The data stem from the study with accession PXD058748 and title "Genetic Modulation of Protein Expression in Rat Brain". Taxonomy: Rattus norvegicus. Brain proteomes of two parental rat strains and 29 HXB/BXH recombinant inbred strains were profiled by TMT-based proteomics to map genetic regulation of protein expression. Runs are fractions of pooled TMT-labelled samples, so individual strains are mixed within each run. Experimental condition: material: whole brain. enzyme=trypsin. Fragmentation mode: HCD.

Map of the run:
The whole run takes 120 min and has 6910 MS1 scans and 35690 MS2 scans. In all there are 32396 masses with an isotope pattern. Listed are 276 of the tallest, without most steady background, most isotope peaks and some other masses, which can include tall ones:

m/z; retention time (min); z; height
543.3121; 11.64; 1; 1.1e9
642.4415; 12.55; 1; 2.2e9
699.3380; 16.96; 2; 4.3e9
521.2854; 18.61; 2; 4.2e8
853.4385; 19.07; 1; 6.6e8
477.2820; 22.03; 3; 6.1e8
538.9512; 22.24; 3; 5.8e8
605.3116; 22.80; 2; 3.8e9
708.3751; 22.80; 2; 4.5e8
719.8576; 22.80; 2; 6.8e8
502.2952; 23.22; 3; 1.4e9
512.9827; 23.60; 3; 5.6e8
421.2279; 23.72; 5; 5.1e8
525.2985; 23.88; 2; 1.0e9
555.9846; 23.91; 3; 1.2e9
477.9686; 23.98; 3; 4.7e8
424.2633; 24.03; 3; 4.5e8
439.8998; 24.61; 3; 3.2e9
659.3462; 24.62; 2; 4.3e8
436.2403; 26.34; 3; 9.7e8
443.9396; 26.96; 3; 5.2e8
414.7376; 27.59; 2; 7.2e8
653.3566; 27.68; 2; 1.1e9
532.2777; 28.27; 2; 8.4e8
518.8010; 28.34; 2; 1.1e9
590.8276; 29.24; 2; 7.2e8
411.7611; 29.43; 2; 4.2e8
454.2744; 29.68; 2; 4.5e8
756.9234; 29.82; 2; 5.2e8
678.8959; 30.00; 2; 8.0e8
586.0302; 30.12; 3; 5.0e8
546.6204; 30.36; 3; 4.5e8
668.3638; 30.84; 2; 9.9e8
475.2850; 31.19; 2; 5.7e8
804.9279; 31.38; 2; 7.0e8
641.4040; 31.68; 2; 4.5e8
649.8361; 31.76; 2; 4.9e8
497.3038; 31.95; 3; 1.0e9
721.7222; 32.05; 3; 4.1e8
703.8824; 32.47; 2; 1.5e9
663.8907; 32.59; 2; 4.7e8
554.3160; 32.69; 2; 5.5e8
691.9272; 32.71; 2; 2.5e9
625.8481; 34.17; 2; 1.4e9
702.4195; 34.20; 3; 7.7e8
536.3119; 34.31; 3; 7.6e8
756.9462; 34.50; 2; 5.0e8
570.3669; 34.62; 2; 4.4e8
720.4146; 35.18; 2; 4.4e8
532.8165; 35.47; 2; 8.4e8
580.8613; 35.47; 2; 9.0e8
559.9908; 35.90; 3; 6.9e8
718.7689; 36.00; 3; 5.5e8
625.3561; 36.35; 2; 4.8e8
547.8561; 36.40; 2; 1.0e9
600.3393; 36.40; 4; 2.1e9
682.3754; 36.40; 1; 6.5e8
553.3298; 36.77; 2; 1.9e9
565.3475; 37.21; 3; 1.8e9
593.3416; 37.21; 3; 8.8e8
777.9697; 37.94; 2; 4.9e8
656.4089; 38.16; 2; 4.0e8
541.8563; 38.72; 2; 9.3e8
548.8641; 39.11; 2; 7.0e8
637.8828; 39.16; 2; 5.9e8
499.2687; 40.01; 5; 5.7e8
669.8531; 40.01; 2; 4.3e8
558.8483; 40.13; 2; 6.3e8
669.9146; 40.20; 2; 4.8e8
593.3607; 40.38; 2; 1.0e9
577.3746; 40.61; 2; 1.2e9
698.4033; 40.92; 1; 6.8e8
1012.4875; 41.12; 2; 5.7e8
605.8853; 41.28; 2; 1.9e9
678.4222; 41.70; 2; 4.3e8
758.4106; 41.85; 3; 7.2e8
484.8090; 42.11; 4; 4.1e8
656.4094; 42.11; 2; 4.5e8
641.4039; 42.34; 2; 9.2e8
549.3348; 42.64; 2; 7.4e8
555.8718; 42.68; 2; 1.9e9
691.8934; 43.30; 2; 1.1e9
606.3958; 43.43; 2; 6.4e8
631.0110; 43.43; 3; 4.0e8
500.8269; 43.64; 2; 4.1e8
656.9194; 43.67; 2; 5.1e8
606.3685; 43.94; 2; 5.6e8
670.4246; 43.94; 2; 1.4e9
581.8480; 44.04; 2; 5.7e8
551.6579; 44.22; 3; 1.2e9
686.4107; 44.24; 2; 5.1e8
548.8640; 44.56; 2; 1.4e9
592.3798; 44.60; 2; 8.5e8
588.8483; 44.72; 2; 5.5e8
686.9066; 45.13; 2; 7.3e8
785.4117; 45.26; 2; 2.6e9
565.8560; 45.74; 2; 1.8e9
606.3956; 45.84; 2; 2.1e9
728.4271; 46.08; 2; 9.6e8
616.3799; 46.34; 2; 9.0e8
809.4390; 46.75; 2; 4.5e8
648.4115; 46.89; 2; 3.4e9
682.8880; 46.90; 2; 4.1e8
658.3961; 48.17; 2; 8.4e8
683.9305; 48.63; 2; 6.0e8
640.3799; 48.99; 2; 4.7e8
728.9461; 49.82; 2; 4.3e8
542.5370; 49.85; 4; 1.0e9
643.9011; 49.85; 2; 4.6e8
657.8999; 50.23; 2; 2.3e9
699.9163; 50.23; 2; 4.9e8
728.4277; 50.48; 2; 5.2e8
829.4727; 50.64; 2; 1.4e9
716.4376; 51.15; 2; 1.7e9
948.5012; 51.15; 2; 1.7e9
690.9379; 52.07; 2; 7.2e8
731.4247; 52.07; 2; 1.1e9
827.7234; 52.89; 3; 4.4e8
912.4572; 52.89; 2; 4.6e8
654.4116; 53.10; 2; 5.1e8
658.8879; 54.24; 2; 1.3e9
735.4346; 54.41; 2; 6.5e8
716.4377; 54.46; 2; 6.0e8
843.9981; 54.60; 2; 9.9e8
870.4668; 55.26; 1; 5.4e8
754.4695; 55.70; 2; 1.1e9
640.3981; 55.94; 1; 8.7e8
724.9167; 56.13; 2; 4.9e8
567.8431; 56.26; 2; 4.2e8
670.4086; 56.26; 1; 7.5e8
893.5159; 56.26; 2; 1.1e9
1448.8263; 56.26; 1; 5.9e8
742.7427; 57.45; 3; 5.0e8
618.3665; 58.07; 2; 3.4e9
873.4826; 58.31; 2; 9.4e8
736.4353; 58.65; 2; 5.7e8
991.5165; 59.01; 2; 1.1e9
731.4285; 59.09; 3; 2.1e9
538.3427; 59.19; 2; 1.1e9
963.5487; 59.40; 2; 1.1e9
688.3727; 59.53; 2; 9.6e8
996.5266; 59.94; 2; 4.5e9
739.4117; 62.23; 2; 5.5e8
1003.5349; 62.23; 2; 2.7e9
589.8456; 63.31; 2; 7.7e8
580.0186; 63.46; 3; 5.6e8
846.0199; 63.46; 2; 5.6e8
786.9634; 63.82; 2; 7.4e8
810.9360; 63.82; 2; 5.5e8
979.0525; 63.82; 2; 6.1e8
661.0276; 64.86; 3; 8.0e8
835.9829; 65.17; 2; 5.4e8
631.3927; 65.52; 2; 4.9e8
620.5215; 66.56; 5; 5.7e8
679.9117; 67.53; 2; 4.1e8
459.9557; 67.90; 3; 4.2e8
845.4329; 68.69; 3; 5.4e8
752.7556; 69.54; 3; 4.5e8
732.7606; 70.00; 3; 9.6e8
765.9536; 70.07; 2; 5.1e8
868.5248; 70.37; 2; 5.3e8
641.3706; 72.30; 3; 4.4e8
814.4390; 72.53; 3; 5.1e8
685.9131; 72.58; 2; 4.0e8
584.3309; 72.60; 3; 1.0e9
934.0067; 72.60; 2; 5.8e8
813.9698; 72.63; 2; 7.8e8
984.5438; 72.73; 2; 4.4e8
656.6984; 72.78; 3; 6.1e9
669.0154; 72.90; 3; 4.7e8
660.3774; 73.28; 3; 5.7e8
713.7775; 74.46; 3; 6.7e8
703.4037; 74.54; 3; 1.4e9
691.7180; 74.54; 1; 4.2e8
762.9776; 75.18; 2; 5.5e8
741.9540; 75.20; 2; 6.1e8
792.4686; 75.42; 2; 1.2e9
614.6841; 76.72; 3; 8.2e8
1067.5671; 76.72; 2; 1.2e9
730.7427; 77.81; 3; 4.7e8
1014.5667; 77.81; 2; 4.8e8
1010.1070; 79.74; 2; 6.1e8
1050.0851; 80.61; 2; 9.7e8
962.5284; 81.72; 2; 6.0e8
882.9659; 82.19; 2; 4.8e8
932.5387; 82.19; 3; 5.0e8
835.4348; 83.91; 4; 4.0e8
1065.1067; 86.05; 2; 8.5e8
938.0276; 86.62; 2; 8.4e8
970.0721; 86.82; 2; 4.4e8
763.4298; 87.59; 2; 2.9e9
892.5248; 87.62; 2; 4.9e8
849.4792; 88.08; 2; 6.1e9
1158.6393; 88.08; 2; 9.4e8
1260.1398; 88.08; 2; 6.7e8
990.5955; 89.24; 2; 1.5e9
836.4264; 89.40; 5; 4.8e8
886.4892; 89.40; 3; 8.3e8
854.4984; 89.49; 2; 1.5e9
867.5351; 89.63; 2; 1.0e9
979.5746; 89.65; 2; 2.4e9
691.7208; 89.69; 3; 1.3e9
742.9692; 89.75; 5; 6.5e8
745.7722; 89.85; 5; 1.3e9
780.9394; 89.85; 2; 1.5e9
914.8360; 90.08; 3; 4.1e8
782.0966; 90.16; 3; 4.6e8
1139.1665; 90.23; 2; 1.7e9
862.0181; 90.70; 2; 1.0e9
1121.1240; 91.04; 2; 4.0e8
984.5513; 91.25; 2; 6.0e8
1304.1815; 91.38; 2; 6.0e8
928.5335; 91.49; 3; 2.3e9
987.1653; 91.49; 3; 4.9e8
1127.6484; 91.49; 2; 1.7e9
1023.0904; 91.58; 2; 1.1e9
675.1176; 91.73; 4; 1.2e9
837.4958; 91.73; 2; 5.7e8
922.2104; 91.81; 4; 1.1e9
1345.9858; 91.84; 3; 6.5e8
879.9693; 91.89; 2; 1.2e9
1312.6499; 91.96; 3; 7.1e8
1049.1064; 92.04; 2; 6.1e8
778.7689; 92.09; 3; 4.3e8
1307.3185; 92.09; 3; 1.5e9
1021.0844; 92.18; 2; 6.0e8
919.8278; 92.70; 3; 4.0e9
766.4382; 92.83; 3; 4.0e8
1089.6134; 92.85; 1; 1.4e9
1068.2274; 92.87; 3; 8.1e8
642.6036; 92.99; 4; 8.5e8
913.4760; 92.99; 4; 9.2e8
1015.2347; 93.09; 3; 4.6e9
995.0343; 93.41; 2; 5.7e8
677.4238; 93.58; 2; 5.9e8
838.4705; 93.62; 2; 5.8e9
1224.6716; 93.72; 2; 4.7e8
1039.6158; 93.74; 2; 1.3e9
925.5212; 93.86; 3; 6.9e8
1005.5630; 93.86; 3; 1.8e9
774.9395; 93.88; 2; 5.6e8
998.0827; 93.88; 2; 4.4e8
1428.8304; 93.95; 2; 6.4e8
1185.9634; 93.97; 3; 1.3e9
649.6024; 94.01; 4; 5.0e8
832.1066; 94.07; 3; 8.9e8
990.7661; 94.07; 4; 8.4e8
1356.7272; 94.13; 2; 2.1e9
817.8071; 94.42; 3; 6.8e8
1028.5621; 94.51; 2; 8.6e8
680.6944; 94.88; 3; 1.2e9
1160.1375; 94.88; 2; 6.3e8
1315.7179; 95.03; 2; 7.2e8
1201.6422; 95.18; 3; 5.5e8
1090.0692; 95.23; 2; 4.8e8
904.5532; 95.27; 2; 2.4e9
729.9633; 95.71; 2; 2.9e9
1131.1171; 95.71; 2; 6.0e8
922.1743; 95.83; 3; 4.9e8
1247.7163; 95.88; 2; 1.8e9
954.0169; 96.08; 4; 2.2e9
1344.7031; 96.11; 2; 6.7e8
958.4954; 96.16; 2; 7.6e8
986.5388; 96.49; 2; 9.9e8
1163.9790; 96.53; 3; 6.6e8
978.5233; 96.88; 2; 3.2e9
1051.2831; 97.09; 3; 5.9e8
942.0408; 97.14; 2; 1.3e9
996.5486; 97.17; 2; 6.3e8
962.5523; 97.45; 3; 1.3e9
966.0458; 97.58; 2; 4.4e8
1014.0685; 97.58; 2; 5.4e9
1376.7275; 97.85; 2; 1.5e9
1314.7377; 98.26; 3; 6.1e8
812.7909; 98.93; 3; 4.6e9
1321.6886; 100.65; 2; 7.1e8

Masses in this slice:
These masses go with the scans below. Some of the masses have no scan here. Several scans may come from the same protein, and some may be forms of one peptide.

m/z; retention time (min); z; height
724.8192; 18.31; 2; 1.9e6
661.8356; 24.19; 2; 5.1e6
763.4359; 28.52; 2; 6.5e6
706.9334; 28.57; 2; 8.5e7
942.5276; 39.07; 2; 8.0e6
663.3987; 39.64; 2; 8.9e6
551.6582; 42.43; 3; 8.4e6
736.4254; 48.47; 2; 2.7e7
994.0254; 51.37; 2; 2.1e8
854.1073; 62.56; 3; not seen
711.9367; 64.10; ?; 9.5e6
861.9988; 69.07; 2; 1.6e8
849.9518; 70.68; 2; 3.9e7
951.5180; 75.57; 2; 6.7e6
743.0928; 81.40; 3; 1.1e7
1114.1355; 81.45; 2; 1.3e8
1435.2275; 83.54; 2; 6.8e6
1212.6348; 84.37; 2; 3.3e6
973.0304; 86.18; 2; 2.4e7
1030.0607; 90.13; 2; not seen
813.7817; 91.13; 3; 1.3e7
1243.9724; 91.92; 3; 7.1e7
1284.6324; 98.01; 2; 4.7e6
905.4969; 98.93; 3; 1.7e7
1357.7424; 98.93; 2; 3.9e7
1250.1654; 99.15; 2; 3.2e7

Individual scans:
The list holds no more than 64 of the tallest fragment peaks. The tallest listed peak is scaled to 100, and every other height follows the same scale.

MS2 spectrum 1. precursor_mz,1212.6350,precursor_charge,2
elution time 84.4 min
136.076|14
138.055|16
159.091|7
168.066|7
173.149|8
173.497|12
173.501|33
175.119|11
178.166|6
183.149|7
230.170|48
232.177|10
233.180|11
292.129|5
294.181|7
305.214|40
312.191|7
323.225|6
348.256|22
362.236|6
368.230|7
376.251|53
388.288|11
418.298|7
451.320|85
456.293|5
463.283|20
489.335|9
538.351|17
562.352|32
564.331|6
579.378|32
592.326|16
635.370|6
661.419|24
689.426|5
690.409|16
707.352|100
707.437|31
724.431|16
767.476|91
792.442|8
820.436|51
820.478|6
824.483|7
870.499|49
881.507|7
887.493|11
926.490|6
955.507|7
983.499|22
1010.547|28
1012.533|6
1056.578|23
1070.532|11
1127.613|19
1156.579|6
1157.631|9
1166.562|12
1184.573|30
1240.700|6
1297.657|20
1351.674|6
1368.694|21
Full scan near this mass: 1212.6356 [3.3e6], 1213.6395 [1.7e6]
Sequence: (+304.21)-ASEDIYSNLAWYQQK(+304.21)
Confidence in the match: very strong, 99%
Runners-up: none found
Protein: a variant or close relative of LOC500183 protein (LOC500183, Q4KM66)
Labelled peaks:
451.320 y1
579.378 y2
707.437 y3
870.499 y4
1056.578 y5
1127.613 y6
1240.700 y7
376.251 b1
463.283 b2
592.326 b3
707.352 b4
820.436 b5
983.499 b6
1070.532 b7
1184.573 b8
1297.657 b9
1368.694 b10
562.352 y2-NH3
689.426 y3-H2O
690.409 y3-NH3
1166.562 b8-H2O
1351.674 b10-NH3
348.256 a1
564.331 a3
792.442 a5
955.507 a6
1156.579 a8
292.129 int. YQ
136.076 immonium Y
159.091 immonium W
305.214 whole tag

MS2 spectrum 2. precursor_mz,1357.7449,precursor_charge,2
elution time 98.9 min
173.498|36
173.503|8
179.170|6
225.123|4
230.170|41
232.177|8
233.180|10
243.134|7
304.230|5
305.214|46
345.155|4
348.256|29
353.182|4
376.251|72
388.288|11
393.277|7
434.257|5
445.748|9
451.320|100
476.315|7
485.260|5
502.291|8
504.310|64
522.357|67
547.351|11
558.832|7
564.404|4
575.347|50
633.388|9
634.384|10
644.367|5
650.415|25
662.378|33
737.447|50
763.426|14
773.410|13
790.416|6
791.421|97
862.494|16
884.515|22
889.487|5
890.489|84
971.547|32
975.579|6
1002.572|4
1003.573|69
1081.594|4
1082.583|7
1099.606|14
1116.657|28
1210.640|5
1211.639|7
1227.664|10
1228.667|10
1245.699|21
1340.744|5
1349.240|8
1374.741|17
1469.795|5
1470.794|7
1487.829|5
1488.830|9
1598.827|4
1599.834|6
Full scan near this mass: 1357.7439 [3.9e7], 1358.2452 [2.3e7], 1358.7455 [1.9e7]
Sequence: (+304.21)-AQASEVLLEELQQSFSQAK(+304.21)
Confidence in the match: very strong, 99%
Runners-up: none found
Protein: Rab GTPase-binding effector protein 1 (Rabep1, O35550)
Labelled peaks:
451.320 y1
522.357 y2
650.415 y3
737.447 y4
884.515 y5
971.547 y6
1099.606 y7
1227.664 y8
1340.744 y9
1469.795 y10
1598.827 y11
376.251 b1
504.310 b2
575.347 b3
662.378 b4
791.421 b5
890.489 b6
1003.573 b7
1116.657 b8
1245.699 b9
1374.741 b10
1487.829 b11
633.388 y3-NH3
1081.594 y7-H2O
1082.583 y7-NH3
1210.640 y8-NH3
644.367 b4-H2O
773.410 b5-H2O
1228.667 b9-NH3
1470.794 b11-NH3
348.256 a1
476.315 a2
547.351 a3
634.384 a4
763.426 a5
862.494 a6
975.579 a7
1349.240 precursor-NH3++
225.123 int. LE-H2O
243.134 int. LE
485.260 int. LLEE
305.214 whole tag
1211.639 y8-NH3 iso1
1488.830 b11 iso1
1599.834 y11 iso1

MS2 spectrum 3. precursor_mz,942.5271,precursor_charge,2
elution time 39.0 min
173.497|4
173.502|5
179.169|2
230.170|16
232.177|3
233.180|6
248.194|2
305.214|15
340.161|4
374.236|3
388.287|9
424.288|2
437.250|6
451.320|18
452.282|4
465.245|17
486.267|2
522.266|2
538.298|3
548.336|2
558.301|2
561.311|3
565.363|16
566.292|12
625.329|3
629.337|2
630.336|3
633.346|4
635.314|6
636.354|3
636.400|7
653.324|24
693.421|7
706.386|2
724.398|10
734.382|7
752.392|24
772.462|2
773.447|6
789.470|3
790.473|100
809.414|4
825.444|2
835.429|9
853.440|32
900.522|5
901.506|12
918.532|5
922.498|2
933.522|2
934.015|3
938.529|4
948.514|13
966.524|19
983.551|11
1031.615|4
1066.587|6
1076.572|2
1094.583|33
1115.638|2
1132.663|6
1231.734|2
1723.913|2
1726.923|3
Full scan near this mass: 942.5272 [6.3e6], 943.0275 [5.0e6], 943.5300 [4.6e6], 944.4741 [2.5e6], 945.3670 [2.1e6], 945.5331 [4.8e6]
Sequence: (+304.21)-C(+57.02)TSVTLQPGANK(+304.21)
Confidence in the match: very strong, 99%
Runners-up: none found
Protein: Trafficking protein particle complex subunit 10 (Trappc10, F1MAQ4)
Labelled peaks:
451.320 y1
565.363 y2
636.400 y3
693.421 y4
790.473 y5
918.532 y6
1031.615 y7
1132.663 y8
1231.734 y9
465.245 b1
566.292 b2
653.324 b3
752.392 b4
853.440 b5
966.524 b6
1094.583 b7
548.336 y2-NH3
773.447 y5-NH3
901.506 y6-NH3
1115.638 y8-NH3
635.314 b3-H2O
734.382 b4-H2O
835.429 b5-H2O
948.514 b6-H2O
1076.572 b7-H2O
437.250 a1
538.298 a2
625.329 a3
724.398 a4
825.444 a5
938.529 a6
1066.587 a7
933.522 precursor-H2O++
934.015 precursor-NH3++
340.161 int. PGAN
305.214 whole tag

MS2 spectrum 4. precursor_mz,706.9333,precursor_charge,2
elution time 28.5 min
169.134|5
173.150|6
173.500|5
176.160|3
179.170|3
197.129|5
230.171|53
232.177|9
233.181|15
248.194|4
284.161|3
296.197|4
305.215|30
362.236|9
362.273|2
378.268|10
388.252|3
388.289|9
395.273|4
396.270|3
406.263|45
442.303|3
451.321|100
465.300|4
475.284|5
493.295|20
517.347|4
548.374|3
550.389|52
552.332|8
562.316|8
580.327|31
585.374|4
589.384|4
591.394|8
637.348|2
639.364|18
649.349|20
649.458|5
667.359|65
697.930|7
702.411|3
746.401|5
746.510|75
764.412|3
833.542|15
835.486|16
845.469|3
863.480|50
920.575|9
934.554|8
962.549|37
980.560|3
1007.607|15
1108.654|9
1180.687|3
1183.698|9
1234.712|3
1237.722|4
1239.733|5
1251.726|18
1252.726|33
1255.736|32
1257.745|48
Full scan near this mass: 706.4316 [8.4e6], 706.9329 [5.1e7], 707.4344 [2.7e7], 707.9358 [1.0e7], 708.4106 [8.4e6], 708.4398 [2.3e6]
Sequence: (+304.21)-TSSSPVVK(+304.21)
Confidence in the match: very strong, 99%
Runners-up: none found
Protein: LOC500183 protein (LOC500183, Q4KM66)
Labelled peaks:
451.321 y1
550.389 y2
649.458 y3
746.510 y4
833.542 y5
920.575 y6
1007.607 y7
406.263 b1
493.295 b2
580.327 b3
667.359 b4
764.412 b5
863.480 b6
962.549 b7
475.284 b2-H2O
562.316 b3-H2O
649.349 b4-H2O
746.401 b5-H2O
845.469 b6-H2O
378.268 a1
465.300 a2
552.332 a3
639.364 a4
835.486 a6
934.554 a7
697.930 precursor-H2O++
169.134 int. PV-CO
197.129 int. PV
284.161 int. SPV
296.197 int. PVV
305.215 whole tag

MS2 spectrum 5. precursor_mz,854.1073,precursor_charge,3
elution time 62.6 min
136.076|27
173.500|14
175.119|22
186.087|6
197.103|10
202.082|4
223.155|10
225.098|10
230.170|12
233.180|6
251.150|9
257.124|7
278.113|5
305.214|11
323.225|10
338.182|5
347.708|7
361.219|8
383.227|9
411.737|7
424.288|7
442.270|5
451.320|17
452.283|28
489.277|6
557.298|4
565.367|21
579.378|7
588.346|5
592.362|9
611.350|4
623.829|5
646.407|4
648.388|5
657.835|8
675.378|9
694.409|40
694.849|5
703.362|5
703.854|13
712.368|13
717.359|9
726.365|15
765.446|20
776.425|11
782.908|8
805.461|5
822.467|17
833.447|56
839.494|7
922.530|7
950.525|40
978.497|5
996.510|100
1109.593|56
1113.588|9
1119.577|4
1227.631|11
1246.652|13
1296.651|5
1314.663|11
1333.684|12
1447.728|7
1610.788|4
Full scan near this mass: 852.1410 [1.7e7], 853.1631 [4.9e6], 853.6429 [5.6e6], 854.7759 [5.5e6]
Sequence: (+304.21)-FIEAGQYNSHLYGTSVQSVR
Confidence in the match: very strong, 99%
Runners-up: none found
Protein: Disks large homolog 4 (Dlg4, P31016)
Labelled peaks:
175.119 y1
361.219 y3
489.277 y4
588.346 y5
675.378 y6
776.425 y7
833.447 y8
996.510 y9
1109.593 y10
1246.652 y11
623.829 y11++
1333.684 y12
1447.728 y13
1610.788 y14
452.283 b1
565.367 b2
694.409 b3
765.446 b4
822.467 b5
950.525 b6
1113.588 b7
1227.631 b8
1314.663 b9
726.365 b10++
782.908 b11++
978.497 y9-H2O
1296.651 b9-H2O
717.359 b10-H2O++
424.288 a1
922.530 a6
186.087 int. GQ
197.103 int. SH-CO
202.082 int. NS
223.155 int. HL-CO
225.098 int. SH
251.150 int. HL
257.124 int. AGQ
278.113 int. YN
338.182 int. SHL
136.076 immonium Y
305.214 whole tag

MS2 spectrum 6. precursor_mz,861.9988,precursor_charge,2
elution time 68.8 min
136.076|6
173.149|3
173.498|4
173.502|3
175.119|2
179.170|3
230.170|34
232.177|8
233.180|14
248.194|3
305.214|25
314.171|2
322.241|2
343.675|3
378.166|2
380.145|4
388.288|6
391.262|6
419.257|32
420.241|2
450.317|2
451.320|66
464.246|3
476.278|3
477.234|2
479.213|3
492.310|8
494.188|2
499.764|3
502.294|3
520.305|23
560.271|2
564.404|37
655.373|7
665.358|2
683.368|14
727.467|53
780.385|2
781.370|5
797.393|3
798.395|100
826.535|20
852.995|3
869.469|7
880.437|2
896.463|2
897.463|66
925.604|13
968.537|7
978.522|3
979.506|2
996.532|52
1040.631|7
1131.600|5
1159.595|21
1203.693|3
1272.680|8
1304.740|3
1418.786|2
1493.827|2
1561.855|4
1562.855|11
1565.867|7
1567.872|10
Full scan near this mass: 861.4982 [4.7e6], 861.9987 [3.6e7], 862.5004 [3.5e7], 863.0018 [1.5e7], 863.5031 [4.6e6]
Sequence: (+304.21)-NTYDVVYLK(+304.21)
Confidence in the match: very strong, 99%
Runners-up: none found
Protein: Disks large homolog 4 (Dlg4, P31016)
Labelled peaks:
451.320 y1
564.404 y2
727.467 y3
826.535 y4
925.604 y5
1040.631 y6
1203.693 y7
1304.740 y8
419.257 b1
520.305 b2
683.368 b3
798.395 b4
897.463 b5
996.532 b6
1159.595 b7
1272.680 b8
502.294 b2-H2O
665.358 b3-H2O
780.385 b4-H2O
781.370 b4-NH3
880.437 b5-NH3
978.522 b6-H2O
979.506 b6-NH3
391.262 a1
492.310 a2
655.373 a3
869.469 a5
968.537 a6
1131.600 a7
852.995 precursor-H2O++
314.171 int. DVV
378.166 int. YDV
380.145 int. TYD
477.234 int. YDVV
479.213 int. TYDV
136.076 immonium Y
305.214 whole tag

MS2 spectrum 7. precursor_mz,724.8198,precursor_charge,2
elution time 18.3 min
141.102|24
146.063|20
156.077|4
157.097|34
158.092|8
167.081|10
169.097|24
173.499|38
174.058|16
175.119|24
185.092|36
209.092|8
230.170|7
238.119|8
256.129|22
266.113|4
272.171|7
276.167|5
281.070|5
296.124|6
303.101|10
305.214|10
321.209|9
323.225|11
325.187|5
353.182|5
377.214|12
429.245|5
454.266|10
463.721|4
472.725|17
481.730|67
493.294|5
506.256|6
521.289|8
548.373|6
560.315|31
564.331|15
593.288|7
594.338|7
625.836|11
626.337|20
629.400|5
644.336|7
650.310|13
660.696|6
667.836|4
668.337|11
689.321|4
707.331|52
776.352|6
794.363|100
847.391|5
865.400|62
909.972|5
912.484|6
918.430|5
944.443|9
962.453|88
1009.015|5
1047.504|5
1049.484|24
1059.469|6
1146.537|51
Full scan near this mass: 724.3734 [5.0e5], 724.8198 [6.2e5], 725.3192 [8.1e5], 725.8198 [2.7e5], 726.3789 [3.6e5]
Sequence: (+42.01)-MEPSPASGGSETTR
Confidence in the match: very strong, 99%
Runners-up: none found
Protein: Probable proton-coupled zinc antiporter SLC30A3 (Slc30a3, Q6QIX3)
Labelled peaks:
175.119 y1
276.167 y2
377.214 y3
506.256 y4
593.288 y5
650.310 y6
707.331 y7
794.363 y8
865.400 y9
962.453 y10
481.730 y10++
1049.484 y11
1146.537 y12
174.058 b1
303.101 b2
158.092 y1-NH3
689.321 y7-H2O
776.352 y8-H2O
847.391 y9-H2O
944.443 y10-H2O
472.725 y10-H2O++
146.063 a1
141.102 int. PA-CO
157.097 int. PS-CO
167.081 int. PS-H2O
169.097 int. PA
185.092 int. PS
238.119 int. SPA-H2O
256.129 int. SPA
353.182 int. PSPA

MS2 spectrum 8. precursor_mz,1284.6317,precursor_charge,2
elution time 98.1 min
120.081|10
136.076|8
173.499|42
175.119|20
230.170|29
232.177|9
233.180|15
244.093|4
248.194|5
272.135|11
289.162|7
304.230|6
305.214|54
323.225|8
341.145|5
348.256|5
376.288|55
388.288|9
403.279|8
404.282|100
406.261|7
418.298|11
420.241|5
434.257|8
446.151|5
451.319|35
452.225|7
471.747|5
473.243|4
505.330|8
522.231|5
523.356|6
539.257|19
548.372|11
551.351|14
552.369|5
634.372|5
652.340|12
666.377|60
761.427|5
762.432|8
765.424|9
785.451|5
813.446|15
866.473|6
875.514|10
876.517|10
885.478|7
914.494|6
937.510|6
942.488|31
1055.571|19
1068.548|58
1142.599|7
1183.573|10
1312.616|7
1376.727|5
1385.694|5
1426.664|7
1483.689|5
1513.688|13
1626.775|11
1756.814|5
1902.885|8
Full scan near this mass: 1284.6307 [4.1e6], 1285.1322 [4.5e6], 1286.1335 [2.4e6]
Sequence: (+304.21)-VFDFELSNEDMATLLSYNR
Confidence in the match: very strong, 99%
Runners-up: none found
Protein: Aldo-keto reductase family 1 member B1 (Akr1b1, P07943)
Labelled peaks:
175.119 y1
289.162 y2
452.225 y3
539.257 y4
652.340 y5
765.424 y6
866.473 y7
937.510 y8
1068.548 y9
1183.573 y10
1312.616 y11
1426.664 y12
1513.688 y13
1626.775 y14
1902.885 y16
404.282 b1
551.351 b2
666.377 b3
813.446 b4
942.488 b5
1055.571 b6
1142.599 b7
1385.694 b9
272.135 y2-NH3
522.231 y4-NH3
1483.689 b10-NH3
376.288 a1
523.356 a2
785.451 a4
914.494 a5
244.093 int. NE
446.151 int. SNED
120.081 immonium F
136.076 immonium Y
305.214 whole tag

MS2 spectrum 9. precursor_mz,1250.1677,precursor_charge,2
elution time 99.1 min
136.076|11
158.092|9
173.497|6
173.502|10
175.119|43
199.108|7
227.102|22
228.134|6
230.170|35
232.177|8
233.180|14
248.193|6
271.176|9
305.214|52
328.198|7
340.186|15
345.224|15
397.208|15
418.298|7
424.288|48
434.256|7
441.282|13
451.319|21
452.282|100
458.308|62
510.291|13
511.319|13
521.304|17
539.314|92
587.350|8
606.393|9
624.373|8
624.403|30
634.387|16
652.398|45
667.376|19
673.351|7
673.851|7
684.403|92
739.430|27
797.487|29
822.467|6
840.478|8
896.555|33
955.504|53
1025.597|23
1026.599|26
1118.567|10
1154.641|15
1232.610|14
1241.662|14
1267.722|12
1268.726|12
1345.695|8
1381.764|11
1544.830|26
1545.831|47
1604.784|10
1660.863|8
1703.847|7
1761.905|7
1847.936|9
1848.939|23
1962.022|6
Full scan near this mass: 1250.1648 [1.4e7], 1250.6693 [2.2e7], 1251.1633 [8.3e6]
Sequence: (+304.21)-FSISTDYNLEEVLPELGIR
Confidence in the match: very strong, 99%
Runners-up: none found
Protein: Serine protease inhibitor A3K (Serpina3k, P05545)
Labelled peaks:
175.119 y1
345.224 y3
458.308 y4
587.350 y5
684.403 y6
797.487 y7
896.555 y8
1025.597 y9
1154.641 y10
1267.722 y11
1381.764 y12
1544.830 y13
1847.936 y16
452.282 b1
539.314 b2
652.398 b3
739.430 b4
840.478 b5
955.504 b6
1118.567 b7
1232.610 b8
1345.695 b9
158.092 y1-NH3
271.176 y2-NH3
328.198 y3-NH3
441.282 y4-NH3
667.376 y6-NH3
521.304 b2-H2O
634.387 b3-H2O
822.467 b5-H2O
424.288 a1
511.319 a2
624.403 a3
1241.662 precursor-NH3++
199.108 int. PE-CO
227.102 int. PE
228.134 int. NL
340.186 int. LPE
397.208 int. PELG
510.291 int. PELGI
136.076 immonium Y
305.214 whole tag
1026.599 y9 iso1
1268.726 y11 iso1
1545.831 y13 iso1

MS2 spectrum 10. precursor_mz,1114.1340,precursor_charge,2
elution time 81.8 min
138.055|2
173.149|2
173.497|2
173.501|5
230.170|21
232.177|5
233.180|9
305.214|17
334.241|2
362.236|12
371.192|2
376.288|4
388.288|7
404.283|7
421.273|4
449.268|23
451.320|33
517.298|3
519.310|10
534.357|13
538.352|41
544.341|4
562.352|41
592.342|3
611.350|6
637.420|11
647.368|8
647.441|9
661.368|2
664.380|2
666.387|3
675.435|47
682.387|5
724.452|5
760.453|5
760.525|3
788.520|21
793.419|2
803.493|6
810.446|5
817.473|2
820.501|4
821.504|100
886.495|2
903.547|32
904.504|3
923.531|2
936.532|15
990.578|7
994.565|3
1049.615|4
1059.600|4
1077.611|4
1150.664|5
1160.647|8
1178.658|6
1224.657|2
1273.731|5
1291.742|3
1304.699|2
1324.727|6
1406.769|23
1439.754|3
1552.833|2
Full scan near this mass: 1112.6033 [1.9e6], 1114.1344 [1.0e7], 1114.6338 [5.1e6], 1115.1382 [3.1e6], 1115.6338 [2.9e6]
Sequence: (+304.21)-GSLLIDSSTIDPSVSK(+304.21)
Confidence in the match: very strong, 99%
Runners-up: none found
Protein: 3-hydroxyisobutyrate dehydrogenase, mitochondrial (Hibadh, P29266)
Labelled peaks:
451.320 y1
538.352 y2
637.420 y3
724.452 y4
821.504 y5
936.532 y6
1049.615 y7
1150.664 y8
1324.727 y10
1439.754 y11
1552.833 y12
362.236 b1
449.268 b2
562.352 b3
675.435 b4
788.520 b5
903.547 b6
990.578 b7
1077.611 b8
1178.658 b9
1291.742 b10
1406.769 b11
803.493 y5-H2O
544.341 b3-H2O
1059.600 b8-H2O
1160.647 b9-H2O
1273.731 b10-H2O
334.241 a1
421.273 a2
534.357 a3
647.441 a4
760.525 a5
371.192 int. PSVS
305.214 whole tag

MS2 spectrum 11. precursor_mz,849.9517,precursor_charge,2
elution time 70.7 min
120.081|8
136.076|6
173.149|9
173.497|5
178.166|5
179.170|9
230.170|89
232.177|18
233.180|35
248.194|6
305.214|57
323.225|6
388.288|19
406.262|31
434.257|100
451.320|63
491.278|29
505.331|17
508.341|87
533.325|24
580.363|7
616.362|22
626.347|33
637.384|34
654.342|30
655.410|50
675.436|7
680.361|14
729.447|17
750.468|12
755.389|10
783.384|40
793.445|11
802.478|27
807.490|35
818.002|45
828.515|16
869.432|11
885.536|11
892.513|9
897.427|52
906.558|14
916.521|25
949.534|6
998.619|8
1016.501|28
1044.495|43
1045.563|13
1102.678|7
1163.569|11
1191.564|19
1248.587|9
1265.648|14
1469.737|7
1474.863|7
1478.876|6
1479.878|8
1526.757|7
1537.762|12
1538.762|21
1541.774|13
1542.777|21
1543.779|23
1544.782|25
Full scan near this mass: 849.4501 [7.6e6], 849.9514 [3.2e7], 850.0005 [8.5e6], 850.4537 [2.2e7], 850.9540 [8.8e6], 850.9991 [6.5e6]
Sequence: (+304.21)-EGYENFFGK(+304.21)
Confidence in the match: very strong, 99%
Runners-up: none found
Protein: 5'-nucleotidase (Nt5c3a, A6K120)
Labelled peaks:
451.320 y1
508.341 y2
655.410 y3
802.478 y4
916.521 y5
1045.563 y6
1265.648 y8
434.257 b1
491.278 b2
654.342 b3
783.384 b4
897.427 b5
1044.495 b6
1191.564 b7
1248.587 b8
406.262 a1
626.347 a3
755.389 a4
869.432 a5
1016.501 a6
1163.569 a7
120.081 immonium F
136.076 immonium Y
305.214 whole tag
Looks chimeric with: (+304.21)-EVM(+15.99)IVGIGEK(+304.21) (2+, m/z 850.00): b2 533.325, y2 580.363, y3 637.384, b3 680.361, y4 750.468, b4 793.445, y5 807.490, b5 892.513, y6 906.558, b6 949.534

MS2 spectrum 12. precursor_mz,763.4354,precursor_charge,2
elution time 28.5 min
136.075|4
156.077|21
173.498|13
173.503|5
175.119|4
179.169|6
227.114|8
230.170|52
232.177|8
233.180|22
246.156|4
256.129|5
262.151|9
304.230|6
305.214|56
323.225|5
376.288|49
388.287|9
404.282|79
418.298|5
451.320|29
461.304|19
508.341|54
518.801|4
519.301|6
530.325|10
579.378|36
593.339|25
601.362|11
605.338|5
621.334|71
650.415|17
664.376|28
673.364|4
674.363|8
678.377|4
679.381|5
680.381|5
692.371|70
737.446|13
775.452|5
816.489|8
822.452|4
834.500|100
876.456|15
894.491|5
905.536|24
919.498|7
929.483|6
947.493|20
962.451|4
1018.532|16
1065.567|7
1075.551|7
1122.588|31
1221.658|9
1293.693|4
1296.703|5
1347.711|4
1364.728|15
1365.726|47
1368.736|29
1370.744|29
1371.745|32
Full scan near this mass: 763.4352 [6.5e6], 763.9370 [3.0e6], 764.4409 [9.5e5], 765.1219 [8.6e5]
Sequence: (+304.21)-VGC(+57.02)APSAAGK(+304.21)
Confidence in the match: very strong, 99%
Runners-up: none found
Protein: Neurexin-2 (Nrxn2, Q63374)
Labelled peaks:
451.320 y1
508.341 y2
579.378 y3
650.415 y4
737.446 y5
834.500 y6
905.536 y7
1065.567 y8
1122.588 y9
404.282 b1
461.304 b2
621.334 b3
692.371 b4
876.456 b6
947.493 b7
1018.532 b8
1075.551 b9
816.489 y6-H2O
674.363 b4-H2O
929.483 b7-H2O
376.288 a1
593.339 a3
664.376 a4
919.498 a7
256.129 int. APS
305.214 whole tag

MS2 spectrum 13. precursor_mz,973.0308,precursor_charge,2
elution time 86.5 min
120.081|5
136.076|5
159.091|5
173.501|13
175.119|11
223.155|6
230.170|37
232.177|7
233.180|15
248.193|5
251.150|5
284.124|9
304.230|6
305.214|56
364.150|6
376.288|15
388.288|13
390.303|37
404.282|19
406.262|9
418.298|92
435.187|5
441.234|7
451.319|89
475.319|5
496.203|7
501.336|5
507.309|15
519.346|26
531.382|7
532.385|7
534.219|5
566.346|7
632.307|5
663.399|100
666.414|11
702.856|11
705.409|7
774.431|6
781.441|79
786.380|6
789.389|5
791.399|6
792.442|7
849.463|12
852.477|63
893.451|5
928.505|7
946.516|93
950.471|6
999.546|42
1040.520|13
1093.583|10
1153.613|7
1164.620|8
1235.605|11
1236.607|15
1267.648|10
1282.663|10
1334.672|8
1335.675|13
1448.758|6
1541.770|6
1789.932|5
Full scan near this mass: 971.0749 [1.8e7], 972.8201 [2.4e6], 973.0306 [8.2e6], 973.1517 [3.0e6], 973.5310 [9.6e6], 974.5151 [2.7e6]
Sequence: (+304.21)-ITFDAFPGEPDK(+304.21)
Confidence in the match: very strong, 99%
Runners-up: none found
Protein: Aminoacyl tRNA synthetase complex-interacting multifunctional protein 1 (Aimp1, Q4G079)
Labelled peaks:
451.319 y1
566.346 y2
663.399 y3
792.442 y4
849.463 y5
946.516 y6
1093.583 y7
1164.620 y8
418.298 b1
519.346 b2
666.414 b3
781.441 b4
852.477 b5
999.546 b6
1153.613 b8
1282.663 b9
774.431 y4-H2O
928.505 y6-H2O
501.336 b2-H2O
390.303 a1
284.124 int. PGE
364.150 int. TFD
435.187 int. TFDA
496.203 int. PGEPD
120.081 immonium F
305.214 whole tag

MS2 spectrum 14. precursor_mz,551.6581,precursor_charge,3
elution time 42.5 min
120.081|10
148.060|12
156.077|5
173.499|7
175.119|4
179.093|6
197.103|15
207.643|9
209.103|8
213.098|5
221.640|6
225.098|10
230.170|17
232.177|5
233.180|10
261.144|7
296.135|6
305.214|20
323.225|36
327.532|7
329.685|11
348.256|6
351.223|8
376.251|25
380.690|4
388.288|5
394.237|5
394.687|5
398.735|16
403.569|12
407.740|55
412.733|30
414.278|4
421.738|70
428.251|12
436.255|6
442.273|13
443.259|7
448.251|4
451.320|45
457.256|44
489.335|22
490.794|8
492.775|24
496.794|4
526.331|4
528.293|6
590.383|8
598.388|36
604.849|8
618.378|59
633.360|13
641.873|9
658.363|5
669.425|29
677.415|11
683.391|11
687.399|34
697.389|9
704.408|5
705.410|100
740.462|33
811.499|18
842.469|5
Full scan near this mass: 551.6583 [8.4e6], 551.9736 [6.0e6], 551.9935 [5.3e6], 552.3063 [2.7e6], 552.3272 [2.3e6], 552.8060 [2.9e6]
Sequence: (+304.21)-ALESHAAAFK(+304.21)
Confidence in the match: very strong, 99%
Runners-up: none found
Protein: Mannosyl-oligosaccharide glucosidase (Mogs, O88941)
Labelled peaks:
451.320 y1
598.388 y2
669.425 y3
740.462 y4
811.499 y5
376.251 b1
489.335 b2
618.378 b3
705.410 b4
842.469 b5
421.738 b5++
457.256 b6++
492.775 b7++
528.293 b8++
687.399 b4-H2O
412.733 b5-H2O++
448.251 b6-H2O++
348.256 a1
590.383 a3
677.415 a4
197.103 int. SH-CO
209.103 int. HA
225.098 int. SH
296.135 int. SHA
120.081 immonium F
305.214 whole tag

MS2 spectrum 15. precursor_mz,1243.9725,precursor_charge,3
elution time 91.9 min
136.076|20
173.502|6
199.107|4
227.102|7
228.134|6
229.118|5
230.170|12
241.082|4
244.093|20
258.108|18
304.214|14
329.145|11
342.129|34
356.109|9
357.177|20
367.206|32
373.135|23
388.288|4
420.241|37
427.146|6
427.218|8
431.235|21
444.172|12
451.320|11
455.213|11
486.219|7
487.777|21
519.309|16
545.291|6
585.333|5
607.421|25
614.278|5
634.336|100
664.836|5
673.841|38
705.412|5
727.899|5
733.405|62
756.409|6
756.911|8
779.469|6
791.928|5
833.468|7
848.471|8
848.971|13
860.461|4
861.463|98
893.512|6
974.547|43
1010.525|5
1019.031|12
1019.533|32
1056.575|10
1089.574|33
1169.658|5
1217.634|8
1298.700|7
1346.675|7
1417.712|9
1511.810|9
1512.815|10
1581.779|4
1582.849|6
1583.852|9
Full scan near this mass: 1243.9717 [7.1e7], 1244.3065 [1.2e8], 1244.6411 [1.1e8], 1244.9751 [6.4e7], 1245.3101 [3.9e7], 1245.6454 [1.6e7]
Sequence: (+304.21)-DVDVQIDQEAYLPEDIAGGVEIYNGDRK(+304.21)
Confidence in the match: very strong, 99%
Runners-up: none found
Protein: a variant or close relative of V-type proton ATPase subunit E 1 (Atp6v1e1, Q6PCU2)
Labelled peaks:
451.320 y1
607.421 y2
304.214 y2++
779.469 y4
893.512 y5
1056.575 y6
1169.658 y7
585.333 y7++
1298.700 y8
727.899 y10++
1511.810 y11
756.409 y11++
1582.849 y12
791.928 y12++
848.471 y13++
1019.031 y16++
420.241 b1
519.309 b2
634.336 b3
733.405 b4
861.463 b5
974.547 b6
1089.574 b7
1217.634 b8
1346.675 b9
1417.712 b10
1010.525 y16-NH3++
705.412 a4
833.468 a5
199.107 int. PE-CO
227.102 int. PE
228.134 int. VQ
229.118 int. ID
244.093 int. DQ
258.108 int. QE
329.145 int. QEA
342.129 int. PED
357.177 int. QID
373.135 int. DQE
444.172 int. DQEA
455.213 int. LPED
486.219 int. IDQE
136.076 immonium Y
756.911 y11++ iso1
848.971 y13++ iso1
1512.815 y11 iso1
1583.852 y12 iso1

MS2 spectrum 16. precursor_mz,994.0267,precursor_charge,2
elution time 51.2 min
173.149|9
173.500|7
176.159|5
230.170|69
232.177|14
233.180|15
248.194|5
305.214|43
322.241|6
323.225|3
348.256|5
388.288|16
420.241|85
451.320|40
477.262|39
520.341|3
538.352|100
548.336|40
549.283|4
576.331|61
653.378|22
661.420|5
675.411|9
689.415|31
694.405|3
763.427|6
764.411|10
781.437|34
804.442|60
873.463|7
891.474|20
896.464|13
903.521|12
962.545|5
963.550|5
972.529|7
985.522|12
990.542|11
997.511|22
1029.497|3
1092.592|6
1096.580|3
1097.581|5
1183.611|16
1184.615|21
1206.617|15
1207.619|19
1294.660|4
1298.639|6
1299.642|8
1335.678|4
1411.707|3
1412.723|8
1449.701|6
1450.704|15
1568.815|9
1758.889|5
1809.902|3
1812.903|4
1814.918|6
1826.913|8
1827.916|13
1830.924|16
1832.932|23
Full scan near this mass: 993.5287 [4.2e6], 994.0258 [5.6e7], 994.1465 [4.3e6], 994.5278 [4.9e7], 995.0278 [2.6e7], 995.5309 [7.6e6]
Sequence: (+304.21)-DGVLDSVTDQDSK(+304.21)
Confidence in the match: very strong, 99%
Runners-up: none found
Protein: LOC500183 protein (LOC500183, Q4KM66)
Labelled peaks:
451.320 y1
538.352 y2
653.378 y3
781.437 y4
896.464 y5
997.511 y6
1096.580 y7
1183.611 y8
1298.639 y9
420.241 b1
477.262 b2
576.331 b3
689.415 b4
804.442 b5
891.474 b6
990.542 b7
1206.617 b9
1449.701 b11
520.341 y2-H2O
763.427 y4-H2O
764.411 y4-NH3
873.463 b6-H2O
972.529 b7-H2O
548.336 a3
661.420 a4
962.545 a7
985.522 precursor-NH3++
305.214 whole tag
963.550 a7 iso1
1184.615 y8 iso1
1207.619 b9 iso1
1299.642 y9 iso1
Looks chimeric with: (+304.21)-RVDIDEFDENK(+304.21) (2+, m/z 994.53): b3 675.411, y3 694.405, b5 903.521, b8 1294.660

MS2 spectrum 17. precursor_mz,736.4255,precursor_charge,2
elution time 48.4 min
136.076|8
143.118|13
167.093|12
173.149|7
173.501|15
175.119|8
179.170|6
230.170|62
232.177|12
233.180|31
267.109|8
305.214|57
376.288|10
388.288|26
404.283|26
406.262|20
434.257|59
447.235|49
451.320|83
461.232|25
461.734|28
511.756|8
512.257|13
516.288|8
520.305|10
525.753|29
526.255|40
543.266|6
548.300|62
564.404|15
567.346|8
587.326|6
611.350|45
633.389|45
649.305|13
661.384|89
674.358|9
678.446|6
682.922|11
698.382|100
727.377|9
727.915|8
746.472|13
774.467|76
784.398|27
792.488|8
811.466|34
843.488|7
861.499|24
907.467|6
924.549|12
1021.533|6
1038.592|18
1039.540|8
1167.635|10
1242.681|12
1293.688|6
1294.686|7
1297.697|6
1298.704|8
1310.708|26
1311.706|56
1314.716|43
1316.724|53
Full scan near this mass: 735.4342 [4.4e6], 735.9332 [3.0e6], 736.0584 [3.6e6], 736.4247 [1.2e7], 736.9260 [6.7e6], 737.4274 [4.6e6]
Sequence: (+304.21)-ENLLSC(+57.02)K(+304.21)
Confidence in the match: very strong, 99%
Runners-up: none found
Protein: Exocyst complex component 4 (Exoc4, Q62824)
Labelled peaks:
451.320 y1
611.350 y2
698.382 y3
811.466 y4
924.549 y5
1038.592 y6
434.257 b1
548.300 b2
661.384 b3
774.467 b4
861.499 b5
1021.533 b6
843.488 b5-H2O
406.262 a1
520.305 a2
633.389 a3
746.472 a4
727.915 precursor-NH3++
305.214 whole tag
Looks chimeric with: (+304.21)-VYC(+57.02)GHEYTVNNLK(+304.21) (3+, m/z 735.72): y2 564.404, b2 567.346, y3 678.446, b3 727.377, b4 784.398, y4 792.488

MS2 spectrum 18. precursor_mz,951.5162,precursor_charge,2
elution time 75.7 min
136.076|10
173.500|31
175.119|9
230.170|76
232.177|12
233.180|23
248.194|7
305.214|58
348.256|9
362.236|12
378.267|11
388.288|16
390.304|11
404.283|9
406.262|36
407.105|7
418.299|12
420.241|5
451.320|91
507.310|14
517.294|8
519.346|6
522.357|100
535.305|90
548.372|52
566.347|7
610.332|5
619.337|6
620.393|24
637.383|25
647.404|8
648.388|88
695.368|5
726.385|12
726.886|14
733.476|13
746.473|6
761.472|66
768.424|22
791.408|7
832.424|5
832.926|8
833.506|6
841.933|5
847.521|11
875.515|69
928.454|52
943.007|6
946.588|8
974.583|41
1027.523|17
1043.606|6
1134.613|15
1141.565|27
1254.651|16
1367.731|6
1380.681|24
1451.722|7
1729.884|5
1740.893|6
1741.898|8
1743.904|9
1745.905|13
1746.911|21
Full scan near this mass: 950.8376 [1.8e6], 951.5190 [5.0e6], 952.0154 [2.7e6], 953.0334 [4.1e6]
Sequence: (+304.21)-TELLNVC(+57.02)MDAK(+304.21)
Confidence in the match: very strong, 99%
Runners-up: none found
Protein: Folate receptor 1 (Adult), isoform CRA_b (Folr1, A6I6X2)
Labelled peaks:
451.320 y1
522.357 y2
637.383 y3
768.424 y4
928.454 y5
1027.523 y6
1141.565 y7
1254.651 y8
1367.731 y9
406.262 b1
535.305 b2
648.388 b3
761.472 b4
875.515 b5
974.583 b6
1134.613 b7
1380.681 b9
1451.722 b10
517.294 b2-H2O
378.267 a1
507.310 a2
620.393 a3
733.476 a4
847.521 a5
946.588 a6
943.007 precursor-NH3++
407.105 int. C(+57.02)MD
305.214 whole tag

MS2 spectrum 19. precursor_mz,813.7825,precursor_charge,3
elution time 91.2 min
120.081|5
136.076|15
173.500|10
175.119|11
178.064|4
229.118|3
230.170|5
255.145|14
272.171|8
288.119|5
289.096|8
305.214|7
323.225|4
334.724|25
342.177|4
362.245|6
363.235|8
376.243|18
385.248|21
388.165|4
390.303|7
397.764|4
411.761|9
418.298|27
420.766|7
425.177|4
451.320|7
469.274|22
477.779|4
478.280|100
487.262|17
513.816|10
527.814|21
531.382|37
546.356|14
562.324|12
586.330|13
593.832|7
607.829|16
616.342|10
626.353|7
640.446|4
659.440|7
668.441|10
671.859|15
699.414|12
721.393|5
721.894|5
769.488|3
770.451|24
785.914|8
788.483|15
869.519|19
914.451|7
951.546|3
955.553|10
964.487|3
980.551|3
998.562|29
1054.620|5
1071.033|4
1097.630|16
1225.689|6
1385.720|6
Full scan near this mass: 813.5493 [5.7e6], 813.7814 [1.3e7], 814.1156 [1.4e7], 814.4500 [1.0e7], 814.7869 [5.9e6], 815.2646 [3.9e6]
Sequence: (+304.21)-LLHTADVC(+57.02)QVEVALVGASPR
Confidence in the match: very strong, 99%
Runners-up: none found
Protein: Glycosylated lysosomal membrane protein (Glmp, Q68FV6)
Labelled peaks:
175.119 y1
272.171 y2
487.262 y5
586.330 y6
699.414 y7
770.451 y8
869.519 y9
998.562 y10
1097.630 y11
1225.689 y12
1385.720 y13
418.298 b1
531.382 b2
668.441 b3
334.724 b3++
769.488 b4
385.248 b4++
420.766 b5++
955.553 b6
478.280 b6++
1054.620 b7
527.814 b7++
607.829 b8++
671.859 b9++
721.393 b10++
785.914 b11++
255.145 y2-NH3
342.177 y3-NH3
980.551 y10-H2O
376.243 b4-H2O++
411.761 b5-H2O++
469.274 b6-H2O++
390.303 a1
640.446 a3
229.118 int. VE
288.119 int. TAD
289.096 int. C(+57.02)Q
388.165 int. VC(+57.02)Q
425.177 int. HTAD
305.214 whole tag
721.894 b10++ iso1

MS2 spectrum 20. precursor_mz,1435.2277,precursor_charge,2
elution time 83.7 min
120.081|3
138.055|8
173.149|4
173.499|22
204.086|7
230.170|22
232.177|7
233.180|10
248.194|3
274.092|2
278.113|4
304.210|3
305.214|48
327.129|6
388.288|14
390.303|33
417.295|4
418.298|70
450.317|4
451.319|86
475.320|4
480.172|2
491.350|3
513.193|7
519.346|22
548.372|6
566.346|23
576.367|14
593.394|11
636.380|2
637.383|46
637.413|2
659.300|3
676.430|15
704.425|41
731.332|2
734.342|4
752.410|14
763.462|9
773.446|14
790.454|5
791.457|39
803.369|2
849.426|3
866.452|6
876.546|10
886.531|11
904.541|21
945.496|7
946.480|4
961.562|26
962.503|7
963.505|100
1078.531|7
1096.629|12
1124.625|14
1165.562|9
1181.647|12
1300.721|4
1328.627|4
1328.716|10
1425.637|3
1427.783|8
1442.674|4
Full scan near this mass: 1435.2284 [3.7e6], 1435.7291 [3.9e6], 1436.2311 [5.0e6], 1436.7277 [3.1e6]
Sequence: (+304.21)-ITGQSLGYGFVNYSDPNDADK(+304.21)
Confidence in the match: very strong, 99%
Runners-up: none found
Protein: ELAV-like protein (Elavl3, A0A8I6ATM0)
Labelled peaks:
451.319 y1
566.346 y2
637.383 y3
752.410 y4
866.452 y5
963.505 y6
1078.531 y7
1165.562 y8
1328.627 y9
1442.674 y10
418.298 b1
519.346 b2
576.367 b3
704.425 b4
791.457 b5
904.541 b6
961.562 b7
1124.625 b8
1181.647 b9
1328.716 b10
1427.783 b11
849.426 y5-NH3
945.496 y6-H2O
946.480 y6-NH3
1425.637 y10-NH3
773.446 b5-H2O
886.531 b6-H2O
390.303 a1
491.350 a2
548.372 a3
676.430 a4
763.462 a5
876.546 a6
1096.629 a8
1300.721 a10
278.113 int. NY
327.129 int. DPN
480.172 int. NYSD
513.193 int. PNDAD
120.081 immonium F
305.214 whole tag

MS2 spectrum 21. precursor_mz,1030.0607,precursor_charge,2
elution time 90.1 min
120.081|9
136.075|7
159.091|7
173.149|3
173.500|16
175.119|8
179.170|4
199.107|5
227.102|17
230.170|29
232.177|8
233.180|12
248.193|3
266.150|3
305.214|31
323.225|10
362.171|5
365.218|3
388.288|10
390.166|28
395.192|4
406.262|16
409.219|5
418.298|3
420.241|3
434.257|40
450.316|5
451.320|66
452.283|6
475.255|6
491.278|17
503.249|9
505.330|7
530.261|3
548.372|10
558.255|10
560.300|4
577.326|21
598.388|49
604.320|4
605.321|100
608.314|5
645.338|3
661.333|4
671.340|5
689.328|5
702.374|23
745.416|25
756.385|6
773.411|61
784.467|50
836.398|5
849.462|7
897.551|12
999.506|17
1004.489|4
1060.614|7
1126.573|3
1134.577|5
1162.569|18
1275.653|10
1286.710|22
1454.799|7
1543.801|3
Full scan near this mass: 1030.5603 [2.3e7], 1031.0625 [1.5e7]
Sequence: (+304.21)-EGNPAPEYIWFK(+304.21)
Confidence in the match: very strong, 99%
Runners-up: none found
Protein: Junctional adhesion molecule B (Jam2, Q3MHC0)
Labelled peaks:
451.320 y1
598.388 y2
784.467 y3
897.551 y4
1060.614 y5
1286.710 y7
1454.799 y9
434.257 b1
491.278 b2
605.321 b3
702.374 b4
773.411 b5
999.506 b7
1162.569 b8
1275.653 b9
756.385 b5-NH3
406.262 a1
577.326 a3
745.416 a5
1134.577 a8
199.107 int. PE-CO
227.102 int. PE
266.150 int. PAP
390.166 int. PEY
395.192 int. PAPE
503.249 int. PEYI
558.255 int. PAPEY
671.340 int. PAPEYI
689.328 int. PEYIW
836.398 int. PEYIWF
120.081 immonium F
136.075 immonium Y
159.091 immonium W
305.214 whole tag

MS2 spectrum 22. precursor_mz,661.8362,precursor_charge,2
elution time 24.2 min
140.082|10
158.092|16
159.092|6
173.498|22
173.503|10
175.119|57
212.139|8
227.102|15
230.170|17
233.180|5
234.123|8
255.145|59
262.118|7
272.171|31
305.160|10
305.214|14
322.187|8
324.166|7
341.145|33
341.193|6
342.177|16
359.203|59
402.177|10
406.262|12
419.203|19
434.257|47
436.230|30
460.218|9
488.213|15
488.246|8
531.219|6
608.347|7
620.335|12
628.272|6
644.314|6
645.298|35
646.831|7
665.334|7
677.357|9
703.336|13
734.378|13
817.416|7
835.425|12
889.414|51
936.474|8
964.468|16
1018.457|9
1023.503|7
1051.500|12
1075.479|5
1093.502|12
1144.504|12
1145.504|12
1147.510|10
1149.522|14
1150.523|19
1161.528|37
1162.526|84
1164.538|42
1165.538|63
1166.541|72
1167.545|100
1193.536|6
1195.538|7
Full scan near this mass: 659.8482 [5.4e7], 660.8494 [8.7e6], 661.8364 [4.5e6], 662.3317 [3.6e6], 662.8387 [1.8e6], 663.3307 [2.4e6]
Sequence: (+304.21)-EWGGTESPR
Confidence in the match: very strong, 99%
Runners-up: none found
Protein: 5E5 antigen (Q63003)
Labelled peaks:
175.119 y1
272.171 y2
359.203 y3
488.246 y4
703.336 y7
889.414 y8
434.257 b1
620.335 b2
677.357 b3
734.378 b4
835.425 b5
964.468 b6
1051.500 b7
158.092 y1-NH3
255.145 y2-NH3
341.193 y3-H2O
342.177 y3-NH3
817.416 b5-H2O
406.262 a1
936.474 a6
1023.503 a7
402.177 int. WGGT
159.092 immonium W
305.214 whole tag

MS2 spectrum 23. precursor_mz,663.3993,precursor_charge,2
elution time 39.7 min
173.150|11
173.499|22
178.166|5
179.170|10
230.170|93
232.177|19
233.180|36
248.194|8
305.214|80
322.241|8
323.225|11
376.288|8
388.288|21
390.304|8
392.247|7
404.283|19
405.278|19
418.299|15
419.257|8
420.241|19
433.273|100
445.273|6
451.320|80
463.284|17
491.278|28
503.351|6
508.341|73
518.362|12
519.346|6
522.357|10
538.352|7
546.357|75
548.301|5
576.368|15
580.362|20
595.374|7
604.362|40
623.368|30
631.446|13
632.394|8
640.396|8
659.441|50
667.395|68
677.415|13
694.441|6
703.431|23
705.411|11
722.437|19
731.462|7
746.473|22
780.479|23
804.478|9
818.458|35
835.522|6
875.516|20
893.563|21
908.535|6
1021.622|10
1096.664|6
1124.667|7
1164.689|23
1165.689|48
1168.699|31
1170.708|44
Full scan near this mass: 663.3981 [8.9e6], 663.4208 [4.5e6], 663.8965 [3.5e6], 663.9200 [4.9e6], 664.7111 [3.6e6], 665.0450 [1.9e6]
Sequence: (+304.21)-IGEVDGK(+304.21)
Confidence in the match: moderate, 80%
Runners-up: (+304.21)-LGEVDGK(+304.21) (very weak, 10%)
The I/L forms fit the peaks equally well.
Protein: Dedicator of cytokinesis protein 4 (Dock4, A0A8I5ZXG8)
Labelled peaks (best match):
451.320 y1
508.341 y2
623.368 y3
722.437 y4
418.299 b1
604.362 b3
703.431 b4
818.458 b5
705.411 y4-NH3
390.304 a1
576.368 a3
305.214 whole tag

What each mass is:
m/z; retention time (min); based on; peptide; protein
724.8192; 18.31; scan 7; (+42.01)-MEPSPASGGSETTR; Slc30a3
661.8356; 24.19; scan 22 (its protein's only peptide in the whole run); (+304.21)-EWGGTESPR; 5E5 antigen (Q63003) (rests on one peptide)
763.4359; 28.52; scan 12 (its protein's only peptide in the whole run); (+304.21)-VGC(+57.02)APSAAGK(+304.21); Nrxn2 (rests on one peptide)
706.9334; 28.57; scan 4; (+304.21)-TSSSPVVK(+304.21); LOC500183 protein (Q4KM66)
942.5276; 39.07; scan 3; (+304.21)-C(+57.02)TSVTLQPGANK(+304.21); Trappc10
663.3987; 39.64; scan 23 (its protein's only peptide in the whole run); (+304.21)-IGEVDGK(+304.21) (I or L uncertain); Dock4 (rests on one peptide)
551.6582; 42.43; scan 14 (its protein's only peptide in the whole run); (+304.21)-ALESHAAAFK(+304.21); Mogs (rests on one peptide)
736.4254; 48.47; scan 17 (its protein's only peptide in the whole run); (+304.21)-ENLLSC(+57.02)K(+304.21); Exoc4 (rests on one peptide)
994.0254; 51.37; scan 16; (+304.21)-DGVLDSVTDQDSK(+304.21); LOC500183 protein (Q4KM66)
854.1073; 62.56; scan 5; (+304.21)-FIEAGQYNSHLYGTSVQSVR; Dlg4
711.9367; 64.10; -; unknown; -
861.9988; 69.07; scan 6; (+304.21)-NTYDVVYLK(+304.21); Dlg4
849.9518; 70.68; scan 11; (+304.21)-EGYENFFGK(+304.21); Nt5c3a
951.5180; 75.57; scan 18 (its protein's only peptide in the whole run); (+304.21)-TELLNVC(+57.02)MDAK(+304.21); Folr1 (rests on one peptide)
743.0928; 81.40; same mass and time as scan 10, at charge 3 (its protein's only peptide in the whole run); (+304.21)-GSLLIDSSTIDPSVSK(+304.21); Hibadh (rests on one peptide)
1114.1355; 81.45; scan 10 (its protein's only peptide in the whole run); (+304.21)-GSLLIDSSTIDPSVSK(+304.21); Hibadh (rests on one peptide)
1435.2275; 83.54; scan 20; (+304.21)-ITGQSLGYGFVNYSDPNDADK(+304.21); Elavl3
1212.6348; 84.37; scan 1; (+304.21)-ASEDIYSNLAWYQQK(+304.21); a variant or close relative of LOC500183 protein (Q4KM66)
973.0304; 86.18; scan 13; (+304.21)-ITFDAFPGEPDK(+304.21); Aimp1
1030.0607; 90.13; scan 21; (+304.21)-EGNPAPEYIWFK(+304.21); Jam2
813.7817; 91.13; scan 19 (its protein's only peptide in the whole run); (+304.21)-LLHTADVC(+57.02)QVEVALVGASPR; Glmp (rests on one peptide)
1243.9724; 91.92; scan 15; (+304.21)-DVDVQIDQEAYLPEDIAGGVEIYNGDRK(+304.21); a variant or close relative of Atp6v1e1
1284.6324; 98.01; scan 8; (+304.21)-VFDFELSNEDMATLLSYNR; Akr1b1
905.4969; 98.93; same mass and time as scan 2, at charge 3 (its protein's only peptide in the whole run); (+304.21)-AQASEVLLEELQQSFSQAK(+304.21); Rabep1 (rests on one peptide)
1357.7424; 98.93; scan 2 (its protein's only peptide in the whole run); (+304.21)-AQASEVLLEELQQSFSQAK(+304.21); Rabep1 (rests on one peptide)
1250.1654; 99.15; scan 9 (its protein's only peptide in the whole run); (+304.21)-FSISTDYNLEEVLPELGIR; Serpina3k (rests on one peptide)

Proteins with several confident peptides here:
- Scans 1, 4 and 16: 3 peptides of LOC500183 protein (LOC500183, Q4KM66) or of its close relatives.
- Scans 5 and 6: 2 peptides of Disks large homolog 4 (Dlg4, P31016). These scans cover residues 234-242 and 598-617 of its 724 residues.